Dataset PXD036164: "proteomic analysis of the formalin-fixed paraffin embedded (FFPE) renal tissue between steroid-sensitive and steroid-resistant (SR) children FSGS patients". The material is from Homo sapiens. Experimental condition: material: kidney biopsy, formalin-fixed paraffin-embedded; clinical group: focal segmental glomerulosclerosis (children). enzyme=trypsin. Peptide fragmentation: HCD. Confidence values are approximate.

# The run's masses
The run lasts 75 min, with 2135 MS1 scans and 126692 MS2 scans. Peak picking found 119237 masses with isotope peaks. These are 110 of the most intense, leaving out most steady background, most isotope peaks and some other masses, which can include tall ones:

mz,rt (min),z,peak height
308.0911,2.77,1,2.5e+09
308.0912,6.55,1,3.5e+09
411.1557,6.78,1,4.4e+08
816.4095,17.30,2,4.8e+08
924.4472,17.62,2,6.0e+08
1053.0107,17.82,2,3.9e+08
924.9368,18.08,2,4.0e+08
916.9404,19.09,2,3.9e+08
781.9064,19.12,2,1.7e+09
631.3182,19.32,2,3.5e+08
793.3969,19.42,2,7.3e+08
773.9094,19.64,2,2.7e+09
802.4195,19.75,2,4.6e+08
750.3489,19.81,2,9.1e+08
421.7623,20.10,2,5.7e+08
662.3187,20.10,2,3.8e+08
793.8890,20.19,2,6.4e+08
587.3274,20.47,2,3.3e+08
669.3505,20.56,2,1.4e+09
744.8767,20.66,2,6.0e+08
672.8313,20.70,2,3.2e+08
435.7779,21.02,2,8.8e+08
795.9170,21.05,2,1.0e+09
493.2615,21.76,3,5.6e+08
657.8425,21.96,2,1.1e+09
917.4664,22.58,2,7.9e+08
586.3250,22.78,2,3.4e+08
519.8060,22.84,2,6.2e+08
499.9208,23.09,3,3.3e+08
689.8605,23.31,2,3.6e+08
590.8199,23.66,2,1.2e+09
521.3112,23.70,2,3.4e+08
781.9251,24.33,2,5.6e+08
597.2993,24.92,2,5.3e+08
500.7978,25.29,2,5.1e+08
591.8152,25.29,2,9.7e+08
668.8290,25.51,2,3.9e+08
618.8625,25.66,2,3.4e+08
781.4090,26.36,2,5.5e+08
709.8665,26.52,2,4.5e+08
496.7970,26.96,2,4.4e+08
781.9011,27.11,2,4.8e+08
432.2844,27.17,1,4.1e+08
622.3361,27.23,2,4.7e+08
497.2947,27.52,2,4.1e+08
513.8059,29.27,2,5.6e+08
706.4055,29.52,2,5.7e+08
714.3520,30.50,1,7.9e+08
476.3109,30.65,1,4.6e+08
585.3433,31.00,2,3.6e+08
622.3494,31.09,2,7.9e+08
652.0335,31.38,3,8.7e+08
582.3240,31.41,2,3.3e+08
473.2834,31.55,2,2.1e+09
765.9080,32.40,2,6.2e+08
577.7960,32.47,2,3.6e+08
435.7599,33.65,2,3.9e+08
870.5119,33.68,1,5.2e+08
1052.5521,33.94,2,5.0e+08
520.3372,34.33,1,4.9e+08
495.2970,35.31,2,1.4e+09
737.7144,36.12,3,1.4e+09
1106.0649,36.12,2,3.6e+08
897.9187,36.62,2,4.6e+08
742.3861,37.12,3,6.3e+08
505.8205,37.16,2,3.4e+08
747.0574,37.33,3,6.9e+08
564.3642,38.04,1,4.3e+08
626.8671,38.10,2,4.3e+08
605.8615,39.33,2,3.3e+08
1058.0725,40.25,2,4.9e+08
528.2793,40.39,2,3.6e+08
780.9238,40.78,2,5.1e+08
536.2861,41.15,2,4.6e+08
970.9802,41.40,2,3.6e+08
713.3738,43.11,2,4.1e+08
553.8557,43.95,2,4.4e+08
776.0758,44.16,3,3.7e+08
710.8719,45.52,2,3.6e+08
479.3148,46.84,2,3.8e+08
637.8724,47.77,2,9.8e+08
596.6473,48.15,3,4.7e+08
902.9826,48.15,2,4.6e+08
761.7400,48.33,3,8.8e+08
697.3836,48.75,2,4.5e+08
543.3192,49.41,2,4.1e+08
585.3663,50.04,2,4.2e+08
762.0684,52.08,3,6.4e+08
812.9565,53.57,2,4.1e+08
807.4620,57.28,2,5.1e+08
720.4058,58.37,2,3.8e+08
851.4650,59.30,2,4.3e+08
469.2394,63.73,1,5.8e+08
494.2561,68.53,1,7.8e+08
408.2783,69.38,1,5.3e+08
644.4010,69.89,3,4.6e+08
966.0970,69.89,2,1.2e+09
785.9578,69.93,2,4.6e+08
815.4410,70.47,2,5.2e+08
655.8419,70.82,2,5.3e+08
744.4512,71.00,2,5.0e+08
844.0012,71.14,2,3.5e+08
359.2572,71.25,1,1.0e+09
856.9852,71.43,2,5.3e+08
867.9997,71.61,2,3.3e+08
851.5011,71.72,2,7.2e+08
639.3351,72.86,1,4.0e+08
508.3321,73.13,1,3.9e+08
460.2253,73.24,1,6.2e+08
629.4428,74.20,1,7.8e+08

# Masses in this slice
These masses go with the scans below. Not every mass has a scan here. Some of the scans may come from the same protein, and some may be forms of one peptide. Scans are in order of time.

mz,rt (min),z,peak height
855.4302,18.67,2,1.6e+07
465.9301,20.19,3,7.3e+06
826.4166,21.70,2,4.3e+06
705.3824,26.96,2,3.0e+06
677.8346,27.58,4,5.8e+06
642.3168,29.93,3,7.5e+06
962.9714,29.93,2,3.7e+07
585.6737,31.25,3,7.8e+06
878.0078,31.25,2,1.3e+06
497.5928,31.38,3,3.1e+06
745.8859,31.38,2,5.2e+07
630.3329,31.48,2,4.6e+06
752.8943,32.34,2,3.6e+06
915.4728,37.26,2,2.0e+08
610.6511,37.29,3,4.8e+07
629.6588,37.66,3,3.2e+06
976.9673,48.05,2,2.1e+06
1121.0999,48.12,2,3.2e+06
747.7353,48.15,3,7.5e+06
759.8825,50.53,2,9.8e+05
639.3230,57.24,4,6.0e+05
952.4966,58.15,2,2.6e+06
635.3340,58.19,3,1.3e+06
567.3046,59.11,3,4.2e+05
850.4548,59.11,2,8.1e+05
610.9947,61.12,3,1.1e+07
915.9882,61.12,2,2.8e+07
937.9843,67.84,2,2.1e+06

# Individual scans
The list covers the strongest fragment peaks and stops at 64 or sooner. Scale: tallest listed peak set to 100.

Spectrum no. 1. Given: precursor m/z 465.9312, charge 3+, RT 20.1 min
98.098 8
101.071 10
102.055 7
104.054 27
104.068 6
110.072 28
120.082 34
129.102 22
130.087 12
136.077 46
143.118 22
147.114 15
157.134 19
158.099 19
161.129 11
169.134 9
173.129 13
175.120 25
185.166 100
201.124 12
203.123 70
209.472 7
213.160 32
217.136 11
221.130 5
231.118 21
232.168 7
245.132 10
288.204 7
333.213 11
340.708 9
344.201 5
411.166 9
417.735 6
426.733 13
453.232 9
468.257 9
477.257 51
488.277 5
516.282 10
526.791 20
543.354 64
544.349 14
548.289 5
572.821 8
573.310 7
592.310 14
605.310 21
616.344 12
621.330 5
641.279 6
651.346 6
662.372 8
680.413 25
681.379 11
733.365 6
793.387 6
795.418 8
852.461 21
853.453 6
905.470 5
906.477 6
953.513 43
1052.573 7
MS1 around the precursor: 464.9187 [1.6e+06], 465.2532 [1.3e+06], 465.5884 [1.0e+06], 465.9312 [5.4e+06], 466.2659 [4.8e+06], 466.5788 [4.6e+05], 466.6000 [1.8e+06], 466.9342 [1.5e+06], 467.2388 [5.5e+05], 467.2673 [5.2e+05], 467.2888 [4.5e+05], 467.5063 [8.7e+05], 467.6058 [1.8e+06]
Assigned peaks: no ion series assigned
Putative IDs: unidentified

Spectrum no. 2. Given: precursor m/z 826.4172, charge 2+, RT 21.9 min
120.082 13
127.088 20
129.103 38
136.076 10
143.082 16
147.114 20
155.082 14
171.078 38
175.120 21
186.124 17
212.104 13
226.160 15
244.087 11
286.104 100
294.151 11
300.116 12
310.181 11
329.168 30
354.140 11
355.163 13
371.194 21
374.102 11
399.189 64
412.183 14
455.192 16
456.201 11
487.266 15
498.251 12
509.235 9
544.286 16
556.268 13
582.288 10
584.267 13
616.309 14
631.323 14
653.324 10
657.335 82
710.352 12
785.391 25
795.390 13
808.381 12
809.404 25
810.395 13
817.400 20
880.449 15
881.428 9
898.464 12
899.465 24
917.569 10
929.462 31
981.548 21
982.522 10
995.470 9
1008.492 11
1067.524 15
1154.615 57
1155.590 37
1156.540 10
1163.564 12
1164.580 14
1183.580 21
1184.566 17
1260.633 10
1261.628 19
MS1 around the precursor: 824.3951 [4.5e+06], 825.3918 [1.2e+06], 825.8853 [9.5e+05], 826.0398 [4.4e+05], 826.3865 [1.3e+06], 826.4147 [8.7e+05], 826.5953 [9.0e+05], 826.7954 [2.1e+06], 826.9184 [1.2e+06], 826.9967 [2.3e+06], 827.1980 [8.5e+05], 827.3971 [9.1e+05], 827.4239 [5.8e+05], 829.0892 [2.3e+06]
Assigned peaks:
  147.114 y1 +K
  294.151 y2 +M[Oxidation]
  981.548 y8
  354.140 b3 +[Formyl]-NPN
  455.192 b4 +T
  129.103 y1-H2O
  212.104 a2
  817.400 precursor-H2O++
Putative IDs:
1) [Formyl]-NPNTSEPQHLLVM[Oxidation]K, tentative

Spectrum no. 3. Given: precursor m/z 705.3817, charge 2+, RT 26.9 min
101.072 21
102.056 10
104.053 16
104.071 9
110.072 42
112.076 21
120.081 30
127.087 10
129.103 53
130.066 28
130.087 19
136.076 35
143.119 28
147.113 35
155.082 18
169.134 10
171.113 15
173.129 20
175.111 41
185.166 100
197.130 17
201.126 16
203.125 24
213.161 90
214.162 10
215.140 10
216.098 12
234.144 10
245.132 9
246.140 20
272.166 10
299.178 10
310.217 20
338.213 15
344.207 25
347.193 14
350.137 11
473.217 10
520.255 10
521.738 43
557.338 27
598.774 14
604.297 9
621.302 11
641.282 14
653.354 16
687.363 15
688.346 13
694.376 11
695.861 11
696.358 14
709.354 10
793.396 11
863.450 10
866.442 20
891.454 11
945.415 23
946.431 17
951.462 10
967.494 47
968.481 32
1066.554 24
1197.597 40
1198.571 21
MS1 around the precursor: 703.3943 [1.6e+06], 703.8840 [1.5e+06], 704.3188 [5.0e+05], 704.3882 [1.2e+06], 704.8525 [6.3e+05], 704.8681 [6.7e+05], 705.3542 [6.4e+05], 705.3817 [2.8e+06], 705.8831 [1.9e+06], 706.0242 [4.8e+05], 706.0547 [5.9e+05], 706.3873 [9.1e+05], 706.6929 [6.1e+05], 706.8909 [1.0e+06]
Assigned peaks:
  147.113 y1 +K
  347.193 y3 +T[Formyl]A
  557.338 y5 +PI
  694.376 y6 +H
  866.442 y8 +GD
  967.494 y9 +T
  1066.554 y10 +V
  1197.597 y11 +M
  213.161 b2 +VI
  344.207 b3 +M
  129.103 y1-H2O
  130.087 y1-NH3
  201.126 y2-NH3
  185.166 a2
  104.053 Imm-M
  110.072 Imm-H
Putative IDs:
1) VIMVTGDHPIT[Formyl]AK, fairly confident

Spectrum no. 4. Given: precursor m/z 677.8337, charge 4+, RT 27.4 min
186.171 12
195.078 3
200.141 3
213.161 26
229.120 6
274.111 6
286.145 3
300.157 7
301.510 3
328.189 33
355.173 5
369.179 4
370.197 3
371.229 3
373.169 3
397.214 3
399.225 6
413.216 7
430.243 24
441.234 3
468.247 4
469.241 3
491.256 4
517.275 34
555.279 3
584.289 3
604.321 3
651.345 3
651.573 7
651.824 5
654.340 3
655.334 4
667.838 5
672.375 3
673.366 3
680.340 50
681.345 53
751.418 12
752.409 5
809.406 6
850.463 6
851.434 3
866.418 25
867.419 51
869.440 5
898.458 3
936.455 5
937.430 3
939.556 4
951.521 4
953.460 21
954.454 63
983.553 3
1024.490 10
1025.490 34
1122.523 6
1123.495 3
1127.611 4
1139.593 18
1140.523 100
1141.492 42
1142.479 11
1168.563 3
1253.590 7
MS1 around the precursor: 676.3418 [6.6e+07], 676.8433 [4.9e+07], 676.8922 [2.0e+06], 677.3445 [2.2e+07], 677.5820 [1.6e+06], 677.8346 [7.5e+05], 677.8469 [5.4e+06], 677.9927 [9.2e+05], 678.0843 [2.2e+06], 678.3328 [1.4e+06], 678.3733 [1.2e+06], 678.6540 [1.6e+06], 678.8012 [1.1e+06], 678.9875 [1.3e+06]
Assigned peaks: no ion series assigned
Putative IDs: unidentified
Seems to contain ions of: VLDASWYSPGTR, charge 2, m/z 676.34; its peaks: b2 213.161, b3 328.189, b4 399.225, y4 430.243, y5 517.275, y6 680.340, y7 866.418, y9 1024.490

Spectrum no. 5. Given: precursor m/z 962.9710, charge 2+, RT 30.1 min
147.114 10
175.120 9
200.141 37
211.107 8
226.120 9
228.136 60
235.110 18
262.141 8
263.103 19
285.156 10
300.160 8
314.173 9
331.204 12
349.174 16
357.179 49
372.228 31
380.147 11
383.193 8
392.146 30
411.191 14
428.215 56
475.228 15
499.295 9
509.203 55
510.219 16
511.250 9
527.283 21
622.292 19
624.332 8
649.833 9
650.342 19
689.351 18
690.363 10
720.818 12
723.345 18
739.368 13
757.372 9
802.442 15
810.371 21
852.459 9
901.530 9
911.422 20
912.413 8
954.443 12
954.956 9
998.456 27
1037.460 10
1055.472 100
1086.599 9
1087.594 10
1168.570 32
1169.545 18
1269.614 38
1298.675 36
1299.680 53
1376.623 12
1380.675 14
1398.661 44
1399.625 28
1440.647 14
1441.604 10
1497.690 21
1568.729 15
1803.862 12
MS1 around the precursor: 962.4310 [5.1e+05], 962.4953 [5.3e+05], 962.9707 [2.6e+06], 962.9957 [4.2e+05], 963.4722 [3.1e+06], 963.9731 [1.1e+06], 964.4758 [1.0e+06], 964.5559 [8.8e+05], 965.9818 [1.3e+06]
Assigned peaks:
  147.114 y1 +K
  262.141 y2 +D
  349.174 y3 +S
  509.203 y4 +C[Carbamidomethyl]
  622.292 y5 +I
  723.345 y6 +T
  810.371 y7 +S
  911.422 y8 +T
  998.456 y9 +S
  1055.472 y10 +G
  1168.570 y11 +L
  1269.614 y12 +T
  1398.661 y13 +E
  1497.690 y14 +V
  1568.729 y15 +A
  228.136 b2 +NL
  357.179 b3 +E
  428.215 b4 +A
  527.283 b5 +V
  757.372 b7 +ET
  1037.460 y10-H2O
  211.107 b2-NH3
  411.191 b4-NH3
  739.368 b7-H2O
  852.459 b8-H2O
  200.141 a2
  954.443 precursor-NH3++
  300.160 int(EAV)
  314.173 int(LEA)
Putative IDs:
1) NLEAVETLGSTSTIC[Carbamidomethyl]SDK, confident

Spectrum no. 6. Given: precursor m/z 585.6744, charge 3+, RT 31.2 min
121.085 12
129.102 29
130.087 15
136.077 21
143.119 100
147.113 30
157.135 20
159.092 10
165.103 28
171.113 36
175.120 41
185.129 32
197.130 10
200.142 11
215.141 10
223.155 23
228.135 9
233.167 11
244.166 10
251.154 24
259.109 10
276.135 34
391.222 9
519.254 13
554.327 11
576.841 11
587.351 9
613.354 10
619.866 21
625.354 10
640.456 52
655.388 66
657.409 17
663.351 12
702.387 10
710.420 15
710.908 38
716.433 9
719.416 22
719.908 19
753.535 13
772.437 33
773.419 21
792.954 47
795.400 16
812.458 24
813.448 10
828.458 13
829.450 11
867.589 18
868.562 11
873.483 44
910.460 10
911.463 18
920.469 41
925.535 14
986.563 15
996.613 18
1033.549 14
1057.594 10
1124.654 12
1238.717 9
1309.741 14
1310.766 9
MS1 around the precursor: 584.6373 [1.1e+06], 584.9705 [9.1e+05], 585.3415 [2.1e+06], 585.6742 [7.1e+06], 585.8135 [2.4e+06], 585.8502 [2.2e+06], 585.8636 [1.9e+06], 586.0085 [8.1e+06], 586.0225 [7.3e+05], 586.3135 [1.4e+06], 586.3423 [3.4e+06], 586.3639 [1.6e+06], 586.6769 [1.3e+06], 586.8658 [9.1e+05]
Assigned peaks:
  175.120 y1 +R
  640.456 y5
  753.535 y6 +L
  867.589 y7 +N
  996.613 y8 +E
  1238.717 y10 +NQ
  619.866 y10++
  1309.741 y11 +A
  655.388 y11++
  719.416 y12++ +Q
  792.954 y13++ +F
  171.113 b2 +AV
  554.327 y9-NH3++
  710.420 y12-H2O++
  710.908 y12-NH3++
  143.119 a2
Putative IDs:
1) AVFQANQENLPILK[Methyl]R, fairly confident

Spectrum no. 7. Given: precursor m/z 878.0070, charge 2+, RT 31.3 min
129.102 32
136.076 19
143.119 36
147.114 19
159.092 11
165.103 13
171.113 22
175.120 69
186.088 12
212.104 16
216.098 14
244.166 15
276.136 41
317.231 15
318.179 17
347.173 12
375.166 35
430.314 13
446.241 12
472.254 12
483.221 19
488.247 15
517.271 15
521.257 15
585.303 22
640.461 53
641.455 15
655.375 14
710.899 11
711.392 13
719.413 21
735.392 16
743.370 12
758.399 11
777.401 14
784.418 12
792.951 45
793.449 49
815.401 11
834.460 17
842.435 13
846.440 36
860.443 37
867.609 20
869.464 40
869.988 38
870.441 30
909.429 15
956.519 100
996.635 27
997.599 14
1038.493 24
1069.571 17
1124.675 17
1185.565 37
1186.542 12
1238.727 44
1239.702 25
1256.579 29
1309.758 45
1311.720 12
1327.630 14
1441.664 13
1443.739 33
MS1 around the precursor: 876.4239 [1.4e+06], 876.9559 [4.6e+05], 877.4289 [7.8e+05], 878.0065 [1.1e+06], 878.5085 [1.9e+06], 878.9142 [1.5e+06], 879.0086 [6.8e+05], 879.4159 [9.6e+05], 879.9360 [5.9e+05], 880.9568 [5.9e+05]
The same neutral mass as scan 6, at another charge and at about the same time. The peaks in common include that scan's y1, y5, y8, y10, y11, y11++, y12++ and y13++.
Assigned peaks:
  175.120 y1 +R
  317.231 y2 +K[Methyl]
  430.314 y3 +L
  640.461 y5 +PI
  996.635 y8 +ENL
  1124.675 y9 +Q
  1238.727 y10 +N
  1309.758 y11 +A
  655.375 y11++
  719.413 y12++ +Q
  792.951 y13++ +F
  171.113 b2 +AV
  318.179 b3 +F
  446.241 b4 +Q
  517.271 b5 +A
  710.899 y12-NH3++
  143.119 a2
  347.173 int(FQA)
  793.449 y13++ isotope
Putative IDs:
1) AVFQANQENLPILK[Methyl]R, fairly confident

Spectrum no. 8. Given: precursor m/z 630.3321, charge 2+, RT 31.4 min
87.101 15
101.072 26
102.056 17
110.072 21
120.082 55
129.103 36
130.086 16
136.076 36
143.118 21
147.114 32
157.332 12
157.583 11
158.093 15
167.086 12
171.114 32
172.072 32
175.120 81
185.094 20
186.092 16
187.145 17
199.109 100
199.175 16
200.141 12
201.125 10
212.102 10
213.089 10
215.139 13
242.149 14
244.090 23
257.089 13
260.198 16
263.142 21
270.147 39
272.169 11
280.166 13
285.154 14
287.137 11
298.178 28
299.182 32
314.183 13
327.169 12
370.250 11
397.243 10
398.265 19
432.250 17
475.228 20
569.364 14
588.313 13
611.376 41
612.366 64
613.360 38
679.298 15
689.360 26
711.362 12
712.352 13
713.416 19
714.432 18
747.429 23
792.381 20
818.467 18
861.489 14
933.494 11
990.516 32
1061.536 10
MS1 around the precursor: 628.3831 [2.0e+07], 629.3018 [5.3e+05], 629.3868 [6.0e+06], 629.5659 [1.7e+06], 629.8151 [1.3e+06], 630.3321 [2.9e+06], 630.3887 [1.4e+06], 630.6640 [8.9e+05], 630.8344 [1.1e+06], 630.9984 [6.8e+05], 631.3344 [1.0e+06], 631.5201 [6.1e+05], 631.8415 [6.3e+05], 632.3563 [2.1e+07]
Assigned peaks:
  147.114 y1 +K
  260.198 y2 +L
  747.429 y7
  818.467 y8 +A
  933.494 y9 +D
  990.516 y10 +G
  199.109 b2 +[Formyl]-AV
  270.147 b3 +A
  327.169 b4 +G
  129.103 y1-H2O
  130.086 y1-NH3
  171.114 a2
  242.149 a3
  102.056 Imm-E
Putative IDs:
1) [Formyl]-AVAGDASESALLK, fairly confident

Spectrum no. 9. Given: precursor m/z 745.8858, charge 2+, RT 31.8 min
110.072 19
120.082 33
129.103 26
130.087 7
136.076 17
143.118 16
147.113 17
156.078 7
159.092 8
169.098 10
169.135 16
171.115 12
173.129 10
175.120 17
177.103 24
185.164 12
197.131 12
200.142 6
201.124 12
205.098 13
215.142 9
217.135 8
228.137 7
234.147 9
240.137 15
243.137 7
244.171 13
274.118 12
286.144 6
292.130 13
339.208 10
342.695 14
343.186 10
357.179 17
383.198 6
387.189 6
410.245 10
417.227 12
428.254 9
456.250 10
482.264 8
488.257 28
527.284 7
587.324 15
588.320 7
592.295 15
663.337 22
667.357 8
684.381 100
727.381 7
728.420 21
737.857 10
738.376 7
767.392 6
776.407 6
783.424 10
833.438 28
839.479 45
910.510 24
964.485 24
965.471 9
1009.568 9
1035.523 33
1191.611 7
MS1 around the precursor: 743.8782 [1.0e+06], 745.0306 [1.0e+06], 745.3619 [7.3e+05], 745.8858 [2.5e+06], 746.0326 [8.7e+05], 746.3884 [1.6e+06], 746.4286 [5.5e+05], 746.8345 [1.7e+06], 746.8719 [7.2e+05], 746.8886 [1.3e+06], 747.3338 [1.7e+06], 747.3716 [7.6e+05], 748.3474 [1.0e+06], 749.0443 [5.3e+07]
Assigned peaks:
  147.113 y1 +K
  234.147 y2 +S
  592.295 y6
  663.337 y7 +A
  833.438 y9 +GI
  417.227 y9++
  964.485 y10 +M
  1035.523 y11 +A
  1191.611 y13 +GV
  357.179 b4
  456.250 b5 +V
  527.284 b6 +A
  129.103 y1-H2O
  130.087 y1-NH3
  428.254 a5
  228.137 int(GVA)
  286.144 int(DIG)
Putative IDs:
1) ADIGVAMGIAGSDVSK, confident

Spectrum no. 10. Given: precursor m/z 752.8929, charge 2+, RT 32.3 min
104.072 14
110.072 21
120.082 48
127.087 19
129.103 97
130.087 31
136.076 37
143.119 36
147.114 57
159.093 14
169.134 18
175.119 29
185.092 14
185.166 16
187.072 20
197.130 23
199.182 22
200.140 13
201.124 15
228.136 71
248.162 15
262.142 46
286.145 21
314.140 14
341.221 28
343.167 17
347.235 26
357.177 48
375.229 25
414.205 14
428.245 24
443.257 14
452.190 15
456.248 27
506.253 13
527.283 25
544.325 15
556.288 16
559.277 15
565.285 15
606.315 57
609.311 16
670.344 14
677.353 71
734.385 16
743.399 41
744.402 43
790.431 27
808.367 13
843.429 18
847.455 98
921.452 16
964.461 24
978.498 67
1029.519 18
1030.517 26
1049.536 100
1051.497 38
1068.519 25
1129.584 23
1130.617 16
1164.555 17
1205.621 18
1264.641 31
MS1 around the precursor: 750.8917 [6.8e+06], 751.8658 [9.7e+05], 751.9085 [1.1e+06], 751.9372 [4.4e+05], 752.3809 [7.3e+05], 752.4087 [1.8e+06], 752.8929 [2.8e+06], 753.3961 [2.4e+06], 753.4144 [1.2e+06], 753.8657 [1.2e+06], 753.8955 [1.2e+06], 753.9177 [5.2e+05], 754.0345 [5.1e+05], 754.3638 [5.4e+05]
Assigned peaks: no ion series assigned
Putative IDs: not identified

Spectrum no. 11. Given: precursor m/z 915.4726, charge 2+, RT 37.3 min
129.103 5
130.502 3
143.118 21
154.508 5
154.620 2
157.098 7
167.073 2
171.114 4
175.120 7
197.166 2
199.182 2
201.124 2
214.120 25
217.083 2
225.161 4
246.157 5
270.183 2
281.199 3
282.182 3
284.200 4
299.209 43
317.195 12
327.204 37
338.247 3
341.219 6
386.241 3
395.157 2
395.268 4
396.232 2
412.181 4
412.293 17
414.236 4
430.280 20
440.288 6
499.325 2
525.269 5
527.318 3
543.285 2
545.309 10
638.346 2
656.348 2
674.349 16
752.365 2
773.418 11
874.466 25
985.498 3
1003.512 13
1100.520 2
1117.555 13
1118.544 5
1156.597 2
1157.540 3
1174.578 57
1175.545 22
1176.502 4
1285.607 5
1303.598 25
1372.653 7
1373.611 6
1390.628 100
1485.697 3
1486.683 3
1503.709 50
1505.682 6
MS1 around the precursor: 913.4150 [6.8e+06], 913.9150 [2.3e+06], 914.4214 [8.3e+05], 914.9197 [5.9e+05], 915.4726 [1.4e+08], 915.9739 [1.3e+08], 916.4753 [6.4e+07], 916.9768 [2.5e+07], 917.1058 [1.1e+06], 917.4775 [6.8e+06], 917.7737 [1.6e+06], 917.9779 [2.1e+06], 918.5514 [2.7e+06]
Assigned peaks:
  175.120 y1 +R
  246.157 y2 +A
  317.195 y3 +A
  430.280 y4 +I
  545.309 y5 +D
  674.349 y6 +E
  773.418 y7 +V
  874.466 y8 +T
  1003.512 y9 +E
  1117.555 y10 +N
  1174.578 y11 +G
  1303.598 y12 +E
  752.365 y14++ +IS
  157.098 b2 +GV
  214.120 b3 +G
  327.204 b4 +I
  440.288 b5 +I
  527.318 b6 +S
  1156.597 b12
  656.348 y6-H2O
  985.498 y9-H2O
  1100.520 y10-NH3
  1157.540 y11-NH3
  1372.653 y13-H2O
  1373.611 y13-NH3
  638.346 b7-H2O
  129.103 a2
  299.209 a4
  412.293 a5
  499.325 a6
  143.118 int(GI-CO)
  171.114 int(GI)
  201.124 int(IS)
  217.083 int(SE)
  270.183 int(VGI)
  284.200 int(GII)
Putative IDs:
1) GVGIISEGNETVEDIAAR, confident

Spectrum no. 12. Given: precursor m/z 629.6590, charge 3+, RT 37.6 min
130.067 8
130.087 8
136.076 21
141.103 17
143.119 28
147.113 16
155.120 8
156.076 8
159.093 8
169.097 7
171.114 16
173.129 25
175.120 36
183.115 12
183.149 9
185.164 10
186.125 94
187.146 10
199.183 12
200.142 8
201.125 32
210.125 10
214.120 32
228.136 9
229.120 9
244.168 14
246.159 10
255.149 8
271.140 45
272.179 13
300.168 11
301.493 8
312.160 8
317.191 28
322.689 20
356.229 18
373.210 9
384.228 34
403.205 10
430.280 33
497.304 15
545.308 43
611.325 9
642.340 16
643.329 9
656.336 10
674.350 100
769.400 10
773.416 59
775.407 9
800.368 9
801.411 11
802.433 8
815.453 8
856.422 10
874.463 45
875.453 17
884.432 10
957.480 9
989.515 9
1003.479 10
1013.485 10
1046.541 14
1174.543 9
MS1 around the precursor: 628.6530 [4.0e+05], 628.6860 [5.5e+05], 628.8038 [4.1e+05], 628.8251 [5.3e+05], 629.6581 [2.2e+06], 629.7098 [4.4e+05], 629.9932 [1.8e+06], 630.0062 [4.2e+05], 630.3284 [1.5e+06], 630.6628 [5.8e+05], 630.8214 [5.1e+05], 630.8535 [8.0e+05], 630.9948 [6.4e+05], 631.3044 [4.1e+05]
Relative to scan 11, the neutral mass is about 57.02 Da heavier. Recurring here: that scan's y1, y2, y3, y4, y5, y6, y7 and y8. Moved by the same mass: scan 11's b2 to 214.120, b3 to 271.140, b4 to 384.228, b5 to 497.304.
Assigned peaks:
  175.120 y1 +R
  246.159 y2 +A
  317.191 y3 +A
  430.280 y4 +I
  545.308 y5 +D
  674.350 y6 +E
  773.416 y7 +V
  874.463 y8 +T
  214.120 b2 +[Carbamidomethyl]-GV
  271.140 b3 +G
  384.228 b4 +I
  497.304 b5 +I
  884.432 b9
  1013.485 b10 +E
  300.168 y3-NH3
  656.336 y6-H2O
  186.125 a2
  356.229 a4
  143.119 int(GI-CO)
  171.114 int(GI)
  173.129 int(IS-CO)
  183.115 int(IS-H2O)
  201.125 int(IS)
  229.120 int(VE)
Putative IDs:
1) [Carbamidomethyl]-GVGIISEGNETVEDIAAR, leaning

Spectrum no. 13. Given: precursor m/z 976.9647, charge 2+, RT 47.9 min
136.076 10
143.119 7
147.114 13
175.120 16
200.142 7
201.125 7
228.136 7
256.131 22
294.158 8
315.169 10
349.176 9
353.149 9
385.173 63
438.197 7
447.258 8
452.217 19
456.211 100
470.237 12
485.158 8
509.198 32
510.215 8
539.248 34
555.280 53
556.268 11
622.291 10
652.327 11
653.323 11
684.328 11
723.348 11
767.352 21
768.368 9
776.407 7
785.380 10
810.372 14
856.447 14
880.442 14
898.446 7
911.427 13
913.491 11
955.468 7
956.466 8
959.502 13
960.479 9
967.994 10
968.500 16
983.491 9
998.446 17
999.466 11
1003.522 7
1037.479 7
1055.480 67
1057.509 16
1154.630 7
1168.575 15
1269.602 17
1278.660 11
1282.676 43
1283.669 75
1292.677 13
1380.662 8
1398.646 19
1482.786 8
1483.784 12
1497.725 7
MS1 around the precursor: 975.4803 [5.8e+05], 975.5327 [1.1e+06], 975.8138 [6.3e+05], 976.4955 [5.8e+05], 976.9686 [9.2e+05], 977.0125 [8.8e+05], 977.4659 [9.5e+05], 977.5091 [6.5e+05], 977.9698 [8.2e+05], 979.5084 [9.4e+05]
Relative to scan 5, this peptide measures about 27.99 Da heavier. Shared peaks include that scan's y6, y7, y8, y9, y10, y11, y12 and y13. Shifted by that mass: that scan's b2 to 256.131, b3 to 385.173, b4 to 456.211, b5 to 555.280.
Assigned peaks:
  147.114 y1 +K
  349.176 y3 +SD
  509.198 y4 +C[Carbamidomethyl]
  622.291 y5 +I
  723.348 y6 +T
  810.372 y7 +S
  911.427 y8 +T
  998.446 y9 +S
  1055.480 y10 +G
  1168.575 y11 +L
  1269.602 y12 +T
  1398.646 y13 +E
  1497.725 y14 +V
  256.131 b2 +[Formyl]-NL
  385.173 b3 +E
  456.211 b4 +A
  555.280 b5 +V
  684.328 b6 +E
  785.380 b7 +T
  898.446 b8 +L
  955.468 b9 +G
  1037.479 y10-H2O
  1380.662 y13-H2O
  438.197 b4-H2O
  767.352 b7-H2O
  880.442 b8-H2O
  228.136 a2
  956.466 b9 isotope
Putative IDs:
1) [Formyl]-NLEAVETLGSTSTIC[Carbamidomethyl]SDK, fairly confident

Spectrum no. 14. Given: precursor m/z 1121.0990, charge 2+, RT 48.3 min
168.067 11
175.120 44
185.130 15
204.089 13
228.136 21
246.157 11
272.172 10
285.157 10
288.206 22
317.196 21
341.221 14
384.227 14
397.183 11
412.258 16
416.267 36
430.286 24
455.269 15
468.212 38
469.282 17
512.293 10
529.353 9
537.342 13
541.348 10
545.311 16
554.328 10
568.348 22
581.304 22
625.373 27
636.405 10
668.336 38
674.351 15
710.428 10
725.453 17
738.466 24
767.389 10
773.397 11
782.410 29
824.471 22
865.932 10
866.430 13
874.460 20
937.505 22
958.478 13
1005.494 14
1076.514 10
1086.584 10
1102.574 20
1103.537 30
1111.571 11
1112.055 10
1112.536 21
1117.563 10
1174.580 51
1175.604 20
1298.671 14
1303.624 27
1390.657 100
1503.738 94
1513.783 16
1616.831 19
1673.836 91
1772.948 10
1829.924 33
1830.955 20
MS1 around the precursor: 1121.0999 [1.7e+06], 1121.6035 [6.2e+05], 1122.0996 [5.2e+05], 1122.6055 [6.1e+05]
Against scan 11, the neutral mass is about 411.25 Da heavier. The peaks in common include scan 11's y3, y4, y5, y6, y8, y10, y11 and y12. Moved by the same mass: scan 11's b2 to 568.348 (b6 here), b3 to 625.373 (b7 here), b4 to 738.466 (b8 here).
Assigned peaks:
  175.120 y1 +R
  246.157 y2 +A
  317.196 y3 +A
  430.286 y4 +I
  545.311 y5 +D
  674.351 y6 +E
  874.460 y8 +TV
  1117.563 y10 +NE
  1174.580 y11 +G
  1303.624 y12 +E
  1390.657 y13 +S
  1503.738 y14 +I
  1616.831 y15 +I
  1673.836 y16 +G
  1829.924 y18 +GV
  185.130 b2 +AI
  412.258 b4 +AK[Formyl]
  469.282 b5 +G
  568.348 b6 +V
  625.373 b7 +G
  738.466 b8 +I
  228.136 int(AK[Formyl])
  285.157 int(AK[Formyl]G)
  341.221 int(IAK[Formyl])
  384.227 int(AK[Formyl]GV)
Putative IDs:
1) AIAK[Formyl]GVGIISEGNETVEDIAAR, fairly confident

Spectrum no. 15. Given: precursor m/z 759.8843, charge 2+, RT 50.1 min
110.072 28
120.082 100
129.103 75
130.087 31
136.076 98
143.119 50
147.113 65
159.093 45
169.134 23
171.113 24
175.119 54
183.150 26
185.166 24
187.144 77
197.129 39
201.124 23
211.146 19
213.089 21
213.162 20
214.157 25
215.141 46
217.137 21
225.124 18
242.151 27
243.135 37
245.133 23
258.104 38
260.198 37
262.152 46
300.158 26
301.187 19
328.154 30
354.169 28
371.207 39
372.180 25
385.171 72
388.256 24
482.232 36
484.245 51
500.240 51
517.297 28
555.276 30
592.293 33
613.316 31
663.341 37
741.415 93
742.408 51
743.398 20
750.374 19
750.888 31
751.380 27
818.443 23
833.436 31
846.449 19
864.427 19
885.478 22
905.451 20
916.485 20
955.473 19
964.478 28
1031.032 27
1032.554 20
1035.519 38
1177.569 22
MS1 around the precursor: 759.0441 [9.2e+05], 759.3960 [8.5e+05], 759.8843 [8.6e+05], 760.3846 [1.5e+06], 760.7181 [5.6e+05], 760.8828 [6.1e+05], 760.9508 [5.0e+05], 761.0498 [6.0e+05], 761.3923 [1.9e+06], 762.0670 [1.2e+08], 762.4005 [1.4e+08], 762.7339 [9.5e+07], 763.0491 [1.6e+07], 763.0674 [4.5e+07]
Against scan 9, the neutral mass is about 28.00 Da heavier. Shared peaks include scan 9's y1, y6, y7, y9, y10 and y11. Moved by the same mass: scan 9's b4 to 385.171, b5 to 484.245, b6 to 555.276.
Assigned peaks:
  147.113 y1 +K
  592.293 y6
  663.341 y7 +A
  833.436 y9 +GI
  964.478 y10 +M
  1035.519 y11 +A
  328.154 b3 +[Formyl]-ADI
  385.171 b4 +G
  484.245 b5 +V
  555.276 b6 +A
  129.103 y1-H2O
  130.087 y1-NH3
  300.158 a3
  242.151 int(GIA)
Putative IDs:
1) [Formyl]-ADIGVAMGIAGSDVSK, fairly confident

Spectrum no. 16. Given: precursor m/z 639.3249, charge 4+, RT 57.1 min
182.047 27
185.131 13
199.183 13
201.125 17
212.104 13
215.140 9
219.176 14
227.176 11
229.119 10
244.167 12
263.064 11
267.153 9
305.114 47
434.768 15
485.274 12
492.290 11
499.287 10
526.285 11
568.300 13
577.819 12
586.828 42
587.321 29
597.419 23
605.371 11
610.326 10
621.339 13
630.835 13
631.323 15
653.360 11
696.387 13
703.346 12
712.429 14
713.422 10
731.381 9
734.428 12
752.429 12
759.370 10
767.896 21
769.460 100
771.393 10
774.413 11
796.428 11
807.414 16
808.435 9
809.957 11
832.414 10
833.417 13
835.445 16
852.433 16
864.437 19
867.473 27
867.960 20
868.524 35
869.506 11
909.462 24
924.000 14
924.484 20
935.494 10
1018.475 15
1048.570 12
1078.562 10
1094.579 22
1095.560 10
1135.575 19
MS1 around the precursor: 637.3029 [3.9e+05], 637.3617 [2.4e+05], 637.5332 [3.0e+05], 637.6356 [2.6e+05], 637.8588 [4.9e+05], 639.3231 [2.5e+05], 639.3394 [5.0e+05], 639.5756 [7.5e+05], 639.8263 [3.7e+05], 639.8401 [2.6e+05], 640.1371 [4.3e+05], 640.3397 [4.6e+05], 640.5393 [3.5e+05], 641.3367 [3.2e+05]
Assigned peaks:
  492.290 y4
  605.371 y5 +I
  734.428 y6 +E
  1135.575 y9 +YHT
  568.300 y9++
  752.429 y12++ +ILK[Methyl]
  809.957 y13++ +D
  867.473 y14++ +D
  924.000 y15++ +L
  263.064 b2 +DM[Oxidation]
  630.835 y10-NH3++
Putative IDs:
1) DM[Oxidation]TSEQLDDILK[Methyl]YHTEIVFAR, doubtful

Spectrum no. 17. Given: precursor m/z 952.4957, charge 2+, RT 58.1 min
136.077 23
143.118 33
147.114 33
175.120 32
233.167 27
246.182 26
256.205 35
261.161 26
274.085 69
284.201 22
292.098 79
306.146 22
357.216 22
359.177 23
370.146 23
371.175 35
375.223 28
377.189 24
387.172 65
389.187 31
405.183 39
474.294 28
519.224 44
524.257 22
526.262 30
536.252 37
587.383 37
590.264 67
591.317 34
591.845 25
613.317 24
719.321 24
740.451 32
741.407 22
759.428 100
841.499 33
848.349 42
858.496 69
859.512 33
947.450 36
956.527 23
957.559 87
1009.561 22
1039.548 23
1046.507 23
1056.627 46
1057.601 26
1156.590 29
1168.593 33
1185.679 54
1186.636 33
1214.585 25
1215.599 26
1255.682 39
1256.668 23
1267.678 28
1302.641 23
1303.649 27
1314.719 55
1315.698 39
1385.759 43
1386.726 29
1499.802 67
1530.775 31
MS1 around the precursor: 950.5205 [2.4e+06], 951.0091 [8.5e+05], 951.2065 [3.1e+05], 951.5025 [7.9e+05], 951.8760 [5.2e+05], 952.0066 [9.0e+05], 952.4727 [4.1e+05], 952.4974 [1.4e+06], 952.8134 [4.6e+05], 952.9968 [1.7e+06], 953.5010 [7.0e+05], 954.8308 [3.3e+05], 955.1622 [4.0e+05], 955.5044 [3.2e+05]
Assigned peaks:
  147.114 y1 +K
  246.182 y2 +V
  375.223 y3 +E
  474.294 y4 +V
  587.383 y5 +L
  759.428 y7 +GD
  858.496 y8 +V
  957.559 y9 +V
  1056.627 y10 +V
  1185.679 y11 +E
  1314.719 y12 +E
  1385.759 y13 +A
  1499.802 y14 +N
  292.098 b2 +[Carbamidomethyl]-M[Oxidation]S
  405.183 b3 +I
  519.224 b4 +N
  590.264 b5 +A
  848.349 b7 +EE
  357.216 y3-H2O
  274.085 b2-H2O
  387.172 b3-H2O
  526.262 b5-CH4SO
  377.189 a3
Putative IDs:
1) [Carbamidomethyl]-M[Oxidation]SINAEEVVVGDLVEVK, leaning

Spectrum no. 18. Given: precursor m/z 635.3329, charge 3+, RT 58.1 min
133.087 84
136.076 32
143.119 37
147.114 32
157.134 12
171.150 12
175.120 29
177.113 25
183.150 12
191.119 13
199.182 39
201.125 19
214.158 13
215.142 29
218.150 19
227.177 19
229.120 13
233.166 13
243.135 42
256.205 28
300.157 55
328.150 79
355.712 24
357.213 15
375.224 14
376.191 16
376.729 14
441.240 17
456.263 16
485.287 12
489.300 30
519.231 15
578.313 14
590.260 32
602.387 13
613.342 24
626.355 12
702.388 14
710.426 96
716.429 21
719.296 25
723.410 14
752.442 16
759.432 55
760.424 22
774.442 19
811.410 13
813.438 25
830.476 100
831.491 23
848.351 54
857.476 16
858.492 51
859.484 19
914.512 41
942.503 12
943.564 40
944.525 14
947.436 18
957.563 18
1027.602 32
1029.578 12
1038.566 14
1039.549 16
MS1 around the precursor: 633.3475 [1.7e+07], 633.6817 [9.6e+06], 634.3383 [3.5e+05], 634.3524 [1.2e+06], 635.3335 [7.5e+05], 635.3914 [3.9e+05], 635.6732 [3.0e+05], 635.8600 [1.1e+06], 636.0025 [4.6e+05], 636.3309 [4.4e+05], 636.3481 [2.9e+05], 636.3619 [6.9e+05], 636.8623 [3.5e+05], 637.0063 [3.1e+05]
Assigned peaks:
  147.114 y1 +K
  375.224 y3 +EV
  759.432 y7
  858.492 y8 +V
  957.563 y9 +V
  519.231 b4
  590.260 b5 +A
  719.296 b6 +E
  848.351 b7 +E
  357.213 y3-H2O
Putative IDs:
1) [Carbamidomethyl]-M[Oxidation]SINAEEVVVGDLVEVK, leaning

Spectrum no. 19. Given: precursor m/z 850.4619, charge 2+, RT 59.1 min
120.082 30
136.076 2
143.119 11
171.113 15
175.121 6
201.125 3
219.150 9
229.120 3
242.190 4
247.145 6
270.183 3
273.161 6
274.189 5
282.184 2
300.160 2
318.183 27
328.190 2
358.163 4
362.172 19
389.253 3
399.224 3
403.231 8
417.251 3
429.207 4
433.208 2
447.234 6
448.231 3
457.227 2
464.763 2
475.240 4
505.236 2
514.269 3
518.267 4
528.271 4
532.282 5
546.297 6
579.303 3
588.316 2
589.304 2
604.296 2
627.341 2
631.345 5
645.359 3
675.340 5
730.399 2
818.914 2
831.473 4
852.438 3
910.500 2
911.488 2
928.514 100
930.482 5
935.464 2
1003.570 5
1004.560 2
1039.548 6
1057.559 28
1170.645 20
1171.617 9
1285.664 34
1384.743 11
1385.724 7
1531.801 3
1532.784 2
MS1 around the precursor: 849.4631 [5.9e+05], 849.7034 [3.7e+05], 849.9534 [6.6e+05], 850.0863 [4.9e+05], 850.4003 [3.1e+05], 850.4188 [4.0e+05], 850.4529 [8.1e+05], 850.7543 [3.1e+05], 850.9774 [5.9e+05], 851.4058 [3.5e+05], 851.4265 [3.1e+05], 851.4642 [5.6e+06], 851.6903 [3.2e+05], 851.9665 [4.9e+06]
Assigned peaks: no ion series assigned
Putative IDs: not identified

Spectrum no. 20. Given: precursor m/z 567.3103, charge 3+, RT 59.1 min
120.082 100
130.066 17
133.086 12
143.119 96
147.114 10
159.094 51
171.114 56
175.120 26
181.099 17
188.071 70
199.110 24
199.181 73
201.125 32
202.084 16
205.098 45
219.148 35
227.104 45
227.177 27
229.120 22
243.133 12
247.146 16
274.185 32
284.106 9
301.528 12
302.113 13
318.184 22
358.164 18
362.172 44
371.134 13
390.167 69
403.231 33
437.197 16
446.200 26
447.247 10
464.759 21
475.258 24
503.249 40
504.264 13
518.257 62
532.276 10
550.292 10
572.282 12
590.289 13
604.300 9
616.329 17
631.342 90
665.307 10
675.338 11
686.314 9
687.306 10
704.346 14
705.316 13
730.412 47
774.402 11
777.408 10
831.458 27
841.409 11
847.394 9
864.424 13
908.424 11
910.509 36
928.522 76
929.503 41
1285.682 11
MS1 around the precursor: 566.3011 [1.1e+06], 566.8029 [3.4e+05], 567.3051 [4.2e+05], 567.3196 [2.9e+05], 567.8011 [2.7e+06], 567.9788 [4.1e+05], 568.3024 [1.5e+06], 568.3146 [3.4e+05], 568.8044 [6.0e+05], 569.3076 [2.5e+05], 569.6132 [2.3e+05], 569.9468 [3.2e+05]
Assigned peaks: no ion series assigned
Putative IDs: unidentified

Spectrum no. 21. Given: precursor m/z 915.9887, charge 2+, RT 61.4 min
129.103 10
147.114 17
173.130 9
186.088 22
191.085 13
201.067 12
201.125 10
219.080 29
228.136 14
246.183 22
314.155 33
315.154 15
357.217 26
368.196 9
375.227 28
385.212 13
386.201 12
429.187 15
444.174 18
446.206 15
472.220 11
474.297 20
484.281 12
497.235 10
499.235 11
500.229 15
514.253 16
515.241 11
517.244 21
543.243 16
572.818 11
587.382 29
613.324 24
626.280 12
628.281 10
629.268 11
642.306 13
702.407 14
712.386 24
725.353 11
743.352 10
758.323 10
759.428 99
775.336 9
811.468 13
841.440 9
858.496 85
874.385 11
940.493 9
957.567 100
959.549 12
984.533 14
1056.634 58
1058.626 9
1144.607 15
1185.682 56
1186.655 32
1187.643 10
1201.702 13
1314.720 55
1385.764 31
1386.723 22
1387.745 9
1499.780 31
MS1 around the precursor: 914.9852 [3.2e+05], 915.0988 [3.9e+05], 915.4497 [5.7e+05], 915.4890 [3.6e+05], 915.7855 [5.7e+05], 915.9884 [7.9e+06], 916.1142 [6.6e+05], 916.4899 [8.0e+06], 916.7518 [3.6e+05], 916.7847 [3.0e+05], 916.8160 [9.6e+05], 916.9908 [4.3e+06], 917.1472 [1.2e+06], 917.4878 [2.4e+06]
Assigned peaks:
  147.114 y1 +K
  246.183 y2 +V
  375.227 y3 +E
  474.297 y4 +V
  587.382 y5 +L
  702.407 y6 +D
  759.428 y7 +G
  858.496 y8 +V
  957.567 y9 +V
  1056.634 y10 +V
  1185.682 y11 +E
  1314.720 y12 +E
  1385.764 y13 +A
  1499.780 y14 +N
  219.080 b2 +MS
  446.206 b4 +IN
  517.244 b5 +A
  775.336 b7 +EE
  129.103 y1-H2O
  357.217 y3-H2O
  201.067 b2-H2O
  314.155 b3-H2O
  429.187 b4-NH3
  499.235 b5-H2O
  500.229 b5-NH3
  628.281 b6-H2O
  629.268 b6-NH3
  191.085 a2
  173.130 int(SI-CO)
  186.088 int(NA)
  201.125 int(SI)
  228.136 int(IN)
  385.212 int(VGDL)
  444.174 int(NAEE)
Putative IDs:
1) MSINAEEVVVGDLVEVK, confident

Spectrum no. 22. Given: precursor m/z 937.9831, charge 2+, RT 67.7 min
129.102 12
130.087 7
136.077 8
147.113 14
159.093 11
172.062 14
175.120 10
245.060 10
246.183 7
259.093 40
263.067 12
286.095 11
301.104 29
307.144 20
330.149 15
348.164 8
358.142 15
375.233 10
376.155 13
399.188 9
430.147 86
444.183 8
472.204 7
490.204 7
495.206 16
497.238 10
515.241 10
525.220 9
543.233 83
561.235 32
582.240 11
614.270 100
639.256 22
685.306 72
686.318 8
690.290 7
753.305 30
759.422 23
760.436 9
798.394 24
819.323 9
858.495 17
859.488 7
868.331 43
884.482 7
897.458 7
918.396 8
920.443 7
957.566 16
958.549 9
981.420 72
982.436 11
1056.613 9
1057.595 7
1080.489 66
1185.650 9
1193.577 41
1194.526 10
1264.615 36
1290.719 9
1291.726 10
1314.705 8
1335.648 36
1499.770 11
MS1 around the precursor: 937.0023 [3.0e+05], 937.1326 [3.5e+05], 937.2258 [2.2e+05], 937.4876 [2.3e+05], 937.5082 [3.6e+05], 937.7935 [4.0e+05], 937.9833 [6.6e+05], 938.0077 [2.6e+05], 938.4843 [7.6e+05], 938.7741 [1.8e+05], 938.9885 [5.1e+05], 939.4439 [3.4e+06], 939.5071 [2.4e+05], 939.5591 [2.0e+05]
Compared with scan 21, this peptide measures about 43.99 Da heavier. Recurring here: that scan's y1, y2, y7, y8, y9, y10, y12 and y14. Moved by the same mass: scan 21's b2 to 263.067, b4 to 490.204, b5 to 561.235, b7 to 819.323.
Assigned peaks:
  147.113 y1 +K
  246.183 y2 +V
  759.422 y7
  858.495 y8 +V
  957.566 y9 +V
  1056.613 y10 +V
  1185.650 y11 +E
  1314.705 y12 +E
  1499.770 y14 +NA
  263.067 b2 +[Formyl]-M[Oxidation]S
  376.155 b3 +I
  490.204 b4 +N
  561.235 b5 +A
  690.290 b6 +E
  819.323 b7 +E
  918.396 b8 +V
  129.102 y1-H2O
  130.087 y1-NH3
  245.060 b2-H2O
  358.142 b3-H2O
  497.238 b5-CH4SO
  543.233 b5-H2O
  348.164 a3
Putative IDs:
1) [Formyl]-M[Oxidation]SINAEEVVVGDLVEVK, fairly confident

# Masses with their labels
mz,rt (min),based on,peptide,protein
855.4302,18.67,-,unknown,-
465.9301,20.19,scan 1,unknown,-
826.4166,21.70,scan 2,[Formyl]-NPNTSEPQHLLVM[Oxidation]K (only a guess),"ATP1A1, if the peptide is right"
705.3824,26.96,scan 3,VIMVTGDHPIT[Formyl]AK,ATP1A1 (or a close relative)
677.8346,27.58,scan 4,unknown,-
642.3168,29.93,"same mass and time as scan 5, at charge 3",NLEAVETLGSTSTIC[Carbamidomethyl]SDK,ATP1A1 (or a close relative)
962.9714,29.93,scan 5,NLEAVETLGSTSTIC[Carbamidomethyl]SDK,ATP1A1 (or a close relative)
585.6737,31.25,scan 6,AVFQANQENLPILK[Methyl]R,ATP1A1
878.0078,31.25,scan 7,AVFQANQENLPILK[Methyl]R,ATP1A1
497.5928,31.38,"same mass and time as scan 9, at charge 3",ADIGVAMGIAGSDVSK,ATP1A1 (or a close relative)
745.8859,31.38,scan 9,ADIGVAMGIAGSDVSK,ATP1A1 (or a close relative)
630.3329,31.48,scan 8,[Formyl]-AVAGDASESALLK,ATP1A1
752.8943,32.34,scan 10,unknown,-
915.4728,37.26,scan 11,GVGIISEGNETVEDIAAR,ATP1A1 (or a close relative)
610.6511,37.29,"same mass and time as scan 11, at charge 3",GVGIISEGNETVEDIAAR,ATP1A1 (or a close relative)
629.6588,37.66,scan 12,[Carbamidomethyl]-GVGIISEGNETVEDIAAR (uncertain),"ATP1A1 (or a close relative), if the peptide is right"
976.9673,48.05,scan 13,[Formyl]-NLEAVETLGSTSTIC[Carbamidomethyl]SDK,ATP1A1 (or a close relative)
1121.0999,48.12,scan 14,AIAK[Formyl]GVGIISEGNETVEDIAAR,ATP1A1 (or a close relative)
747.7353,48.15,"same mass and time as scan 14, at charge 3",AIAK[Formyl]GVGIISEGNETVEDIAAR,ATP1A1 (or a close relative)
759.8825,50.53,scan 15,[Formyl]-ADIGVAMGIAGSDVSK,ATP1A1 (or a close relative)
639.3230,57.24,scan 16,DM[Oxidation]TSEQLDDILK[Methyl]YHTEIVFAR (only a guess),"ATP1A1, if the peptide is right"
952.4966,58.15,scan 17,[Carbamidomethyl]-M[Oxidation]SINAEEVVVGDLVEVK (uncertain),"ATP1A1, if the peptide is right"
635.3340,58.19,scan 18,[Carbamidomethyl]-M[Oxidation]SINAEEVVVGDLVEVK (uncertain),"ATP1A1, if the peptide is right"
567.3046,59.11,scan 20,unknown,-
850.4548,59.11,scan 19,unknown,-
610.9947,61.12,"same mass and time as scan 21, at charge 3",MSINAEEVVVGDLVEVK,ATP1A1
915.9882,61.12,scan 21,MSINAEEVVVGDLVEVK,ATP1A1
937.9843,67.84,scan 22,[Formyl]-M[Oxidation]SINAEEVVVGDLVEVK,ATP1A1

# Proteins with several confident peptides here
- Scans 3, 5, 6, 7, 8, 9, 11, 13, 14, 15, 21 and 22: 8 peptides of Sodium/potassium-transporting ATPase subunit alpha-1 (ATP1A1, P05023). These scans cover residues 178-194, 360-377, 431-458, 613-647 and 728-743 of its 1023 residues. 5 of the peptides could also come from a close relative. Scans 2, 12, 16, 17 and 18 may belong here too.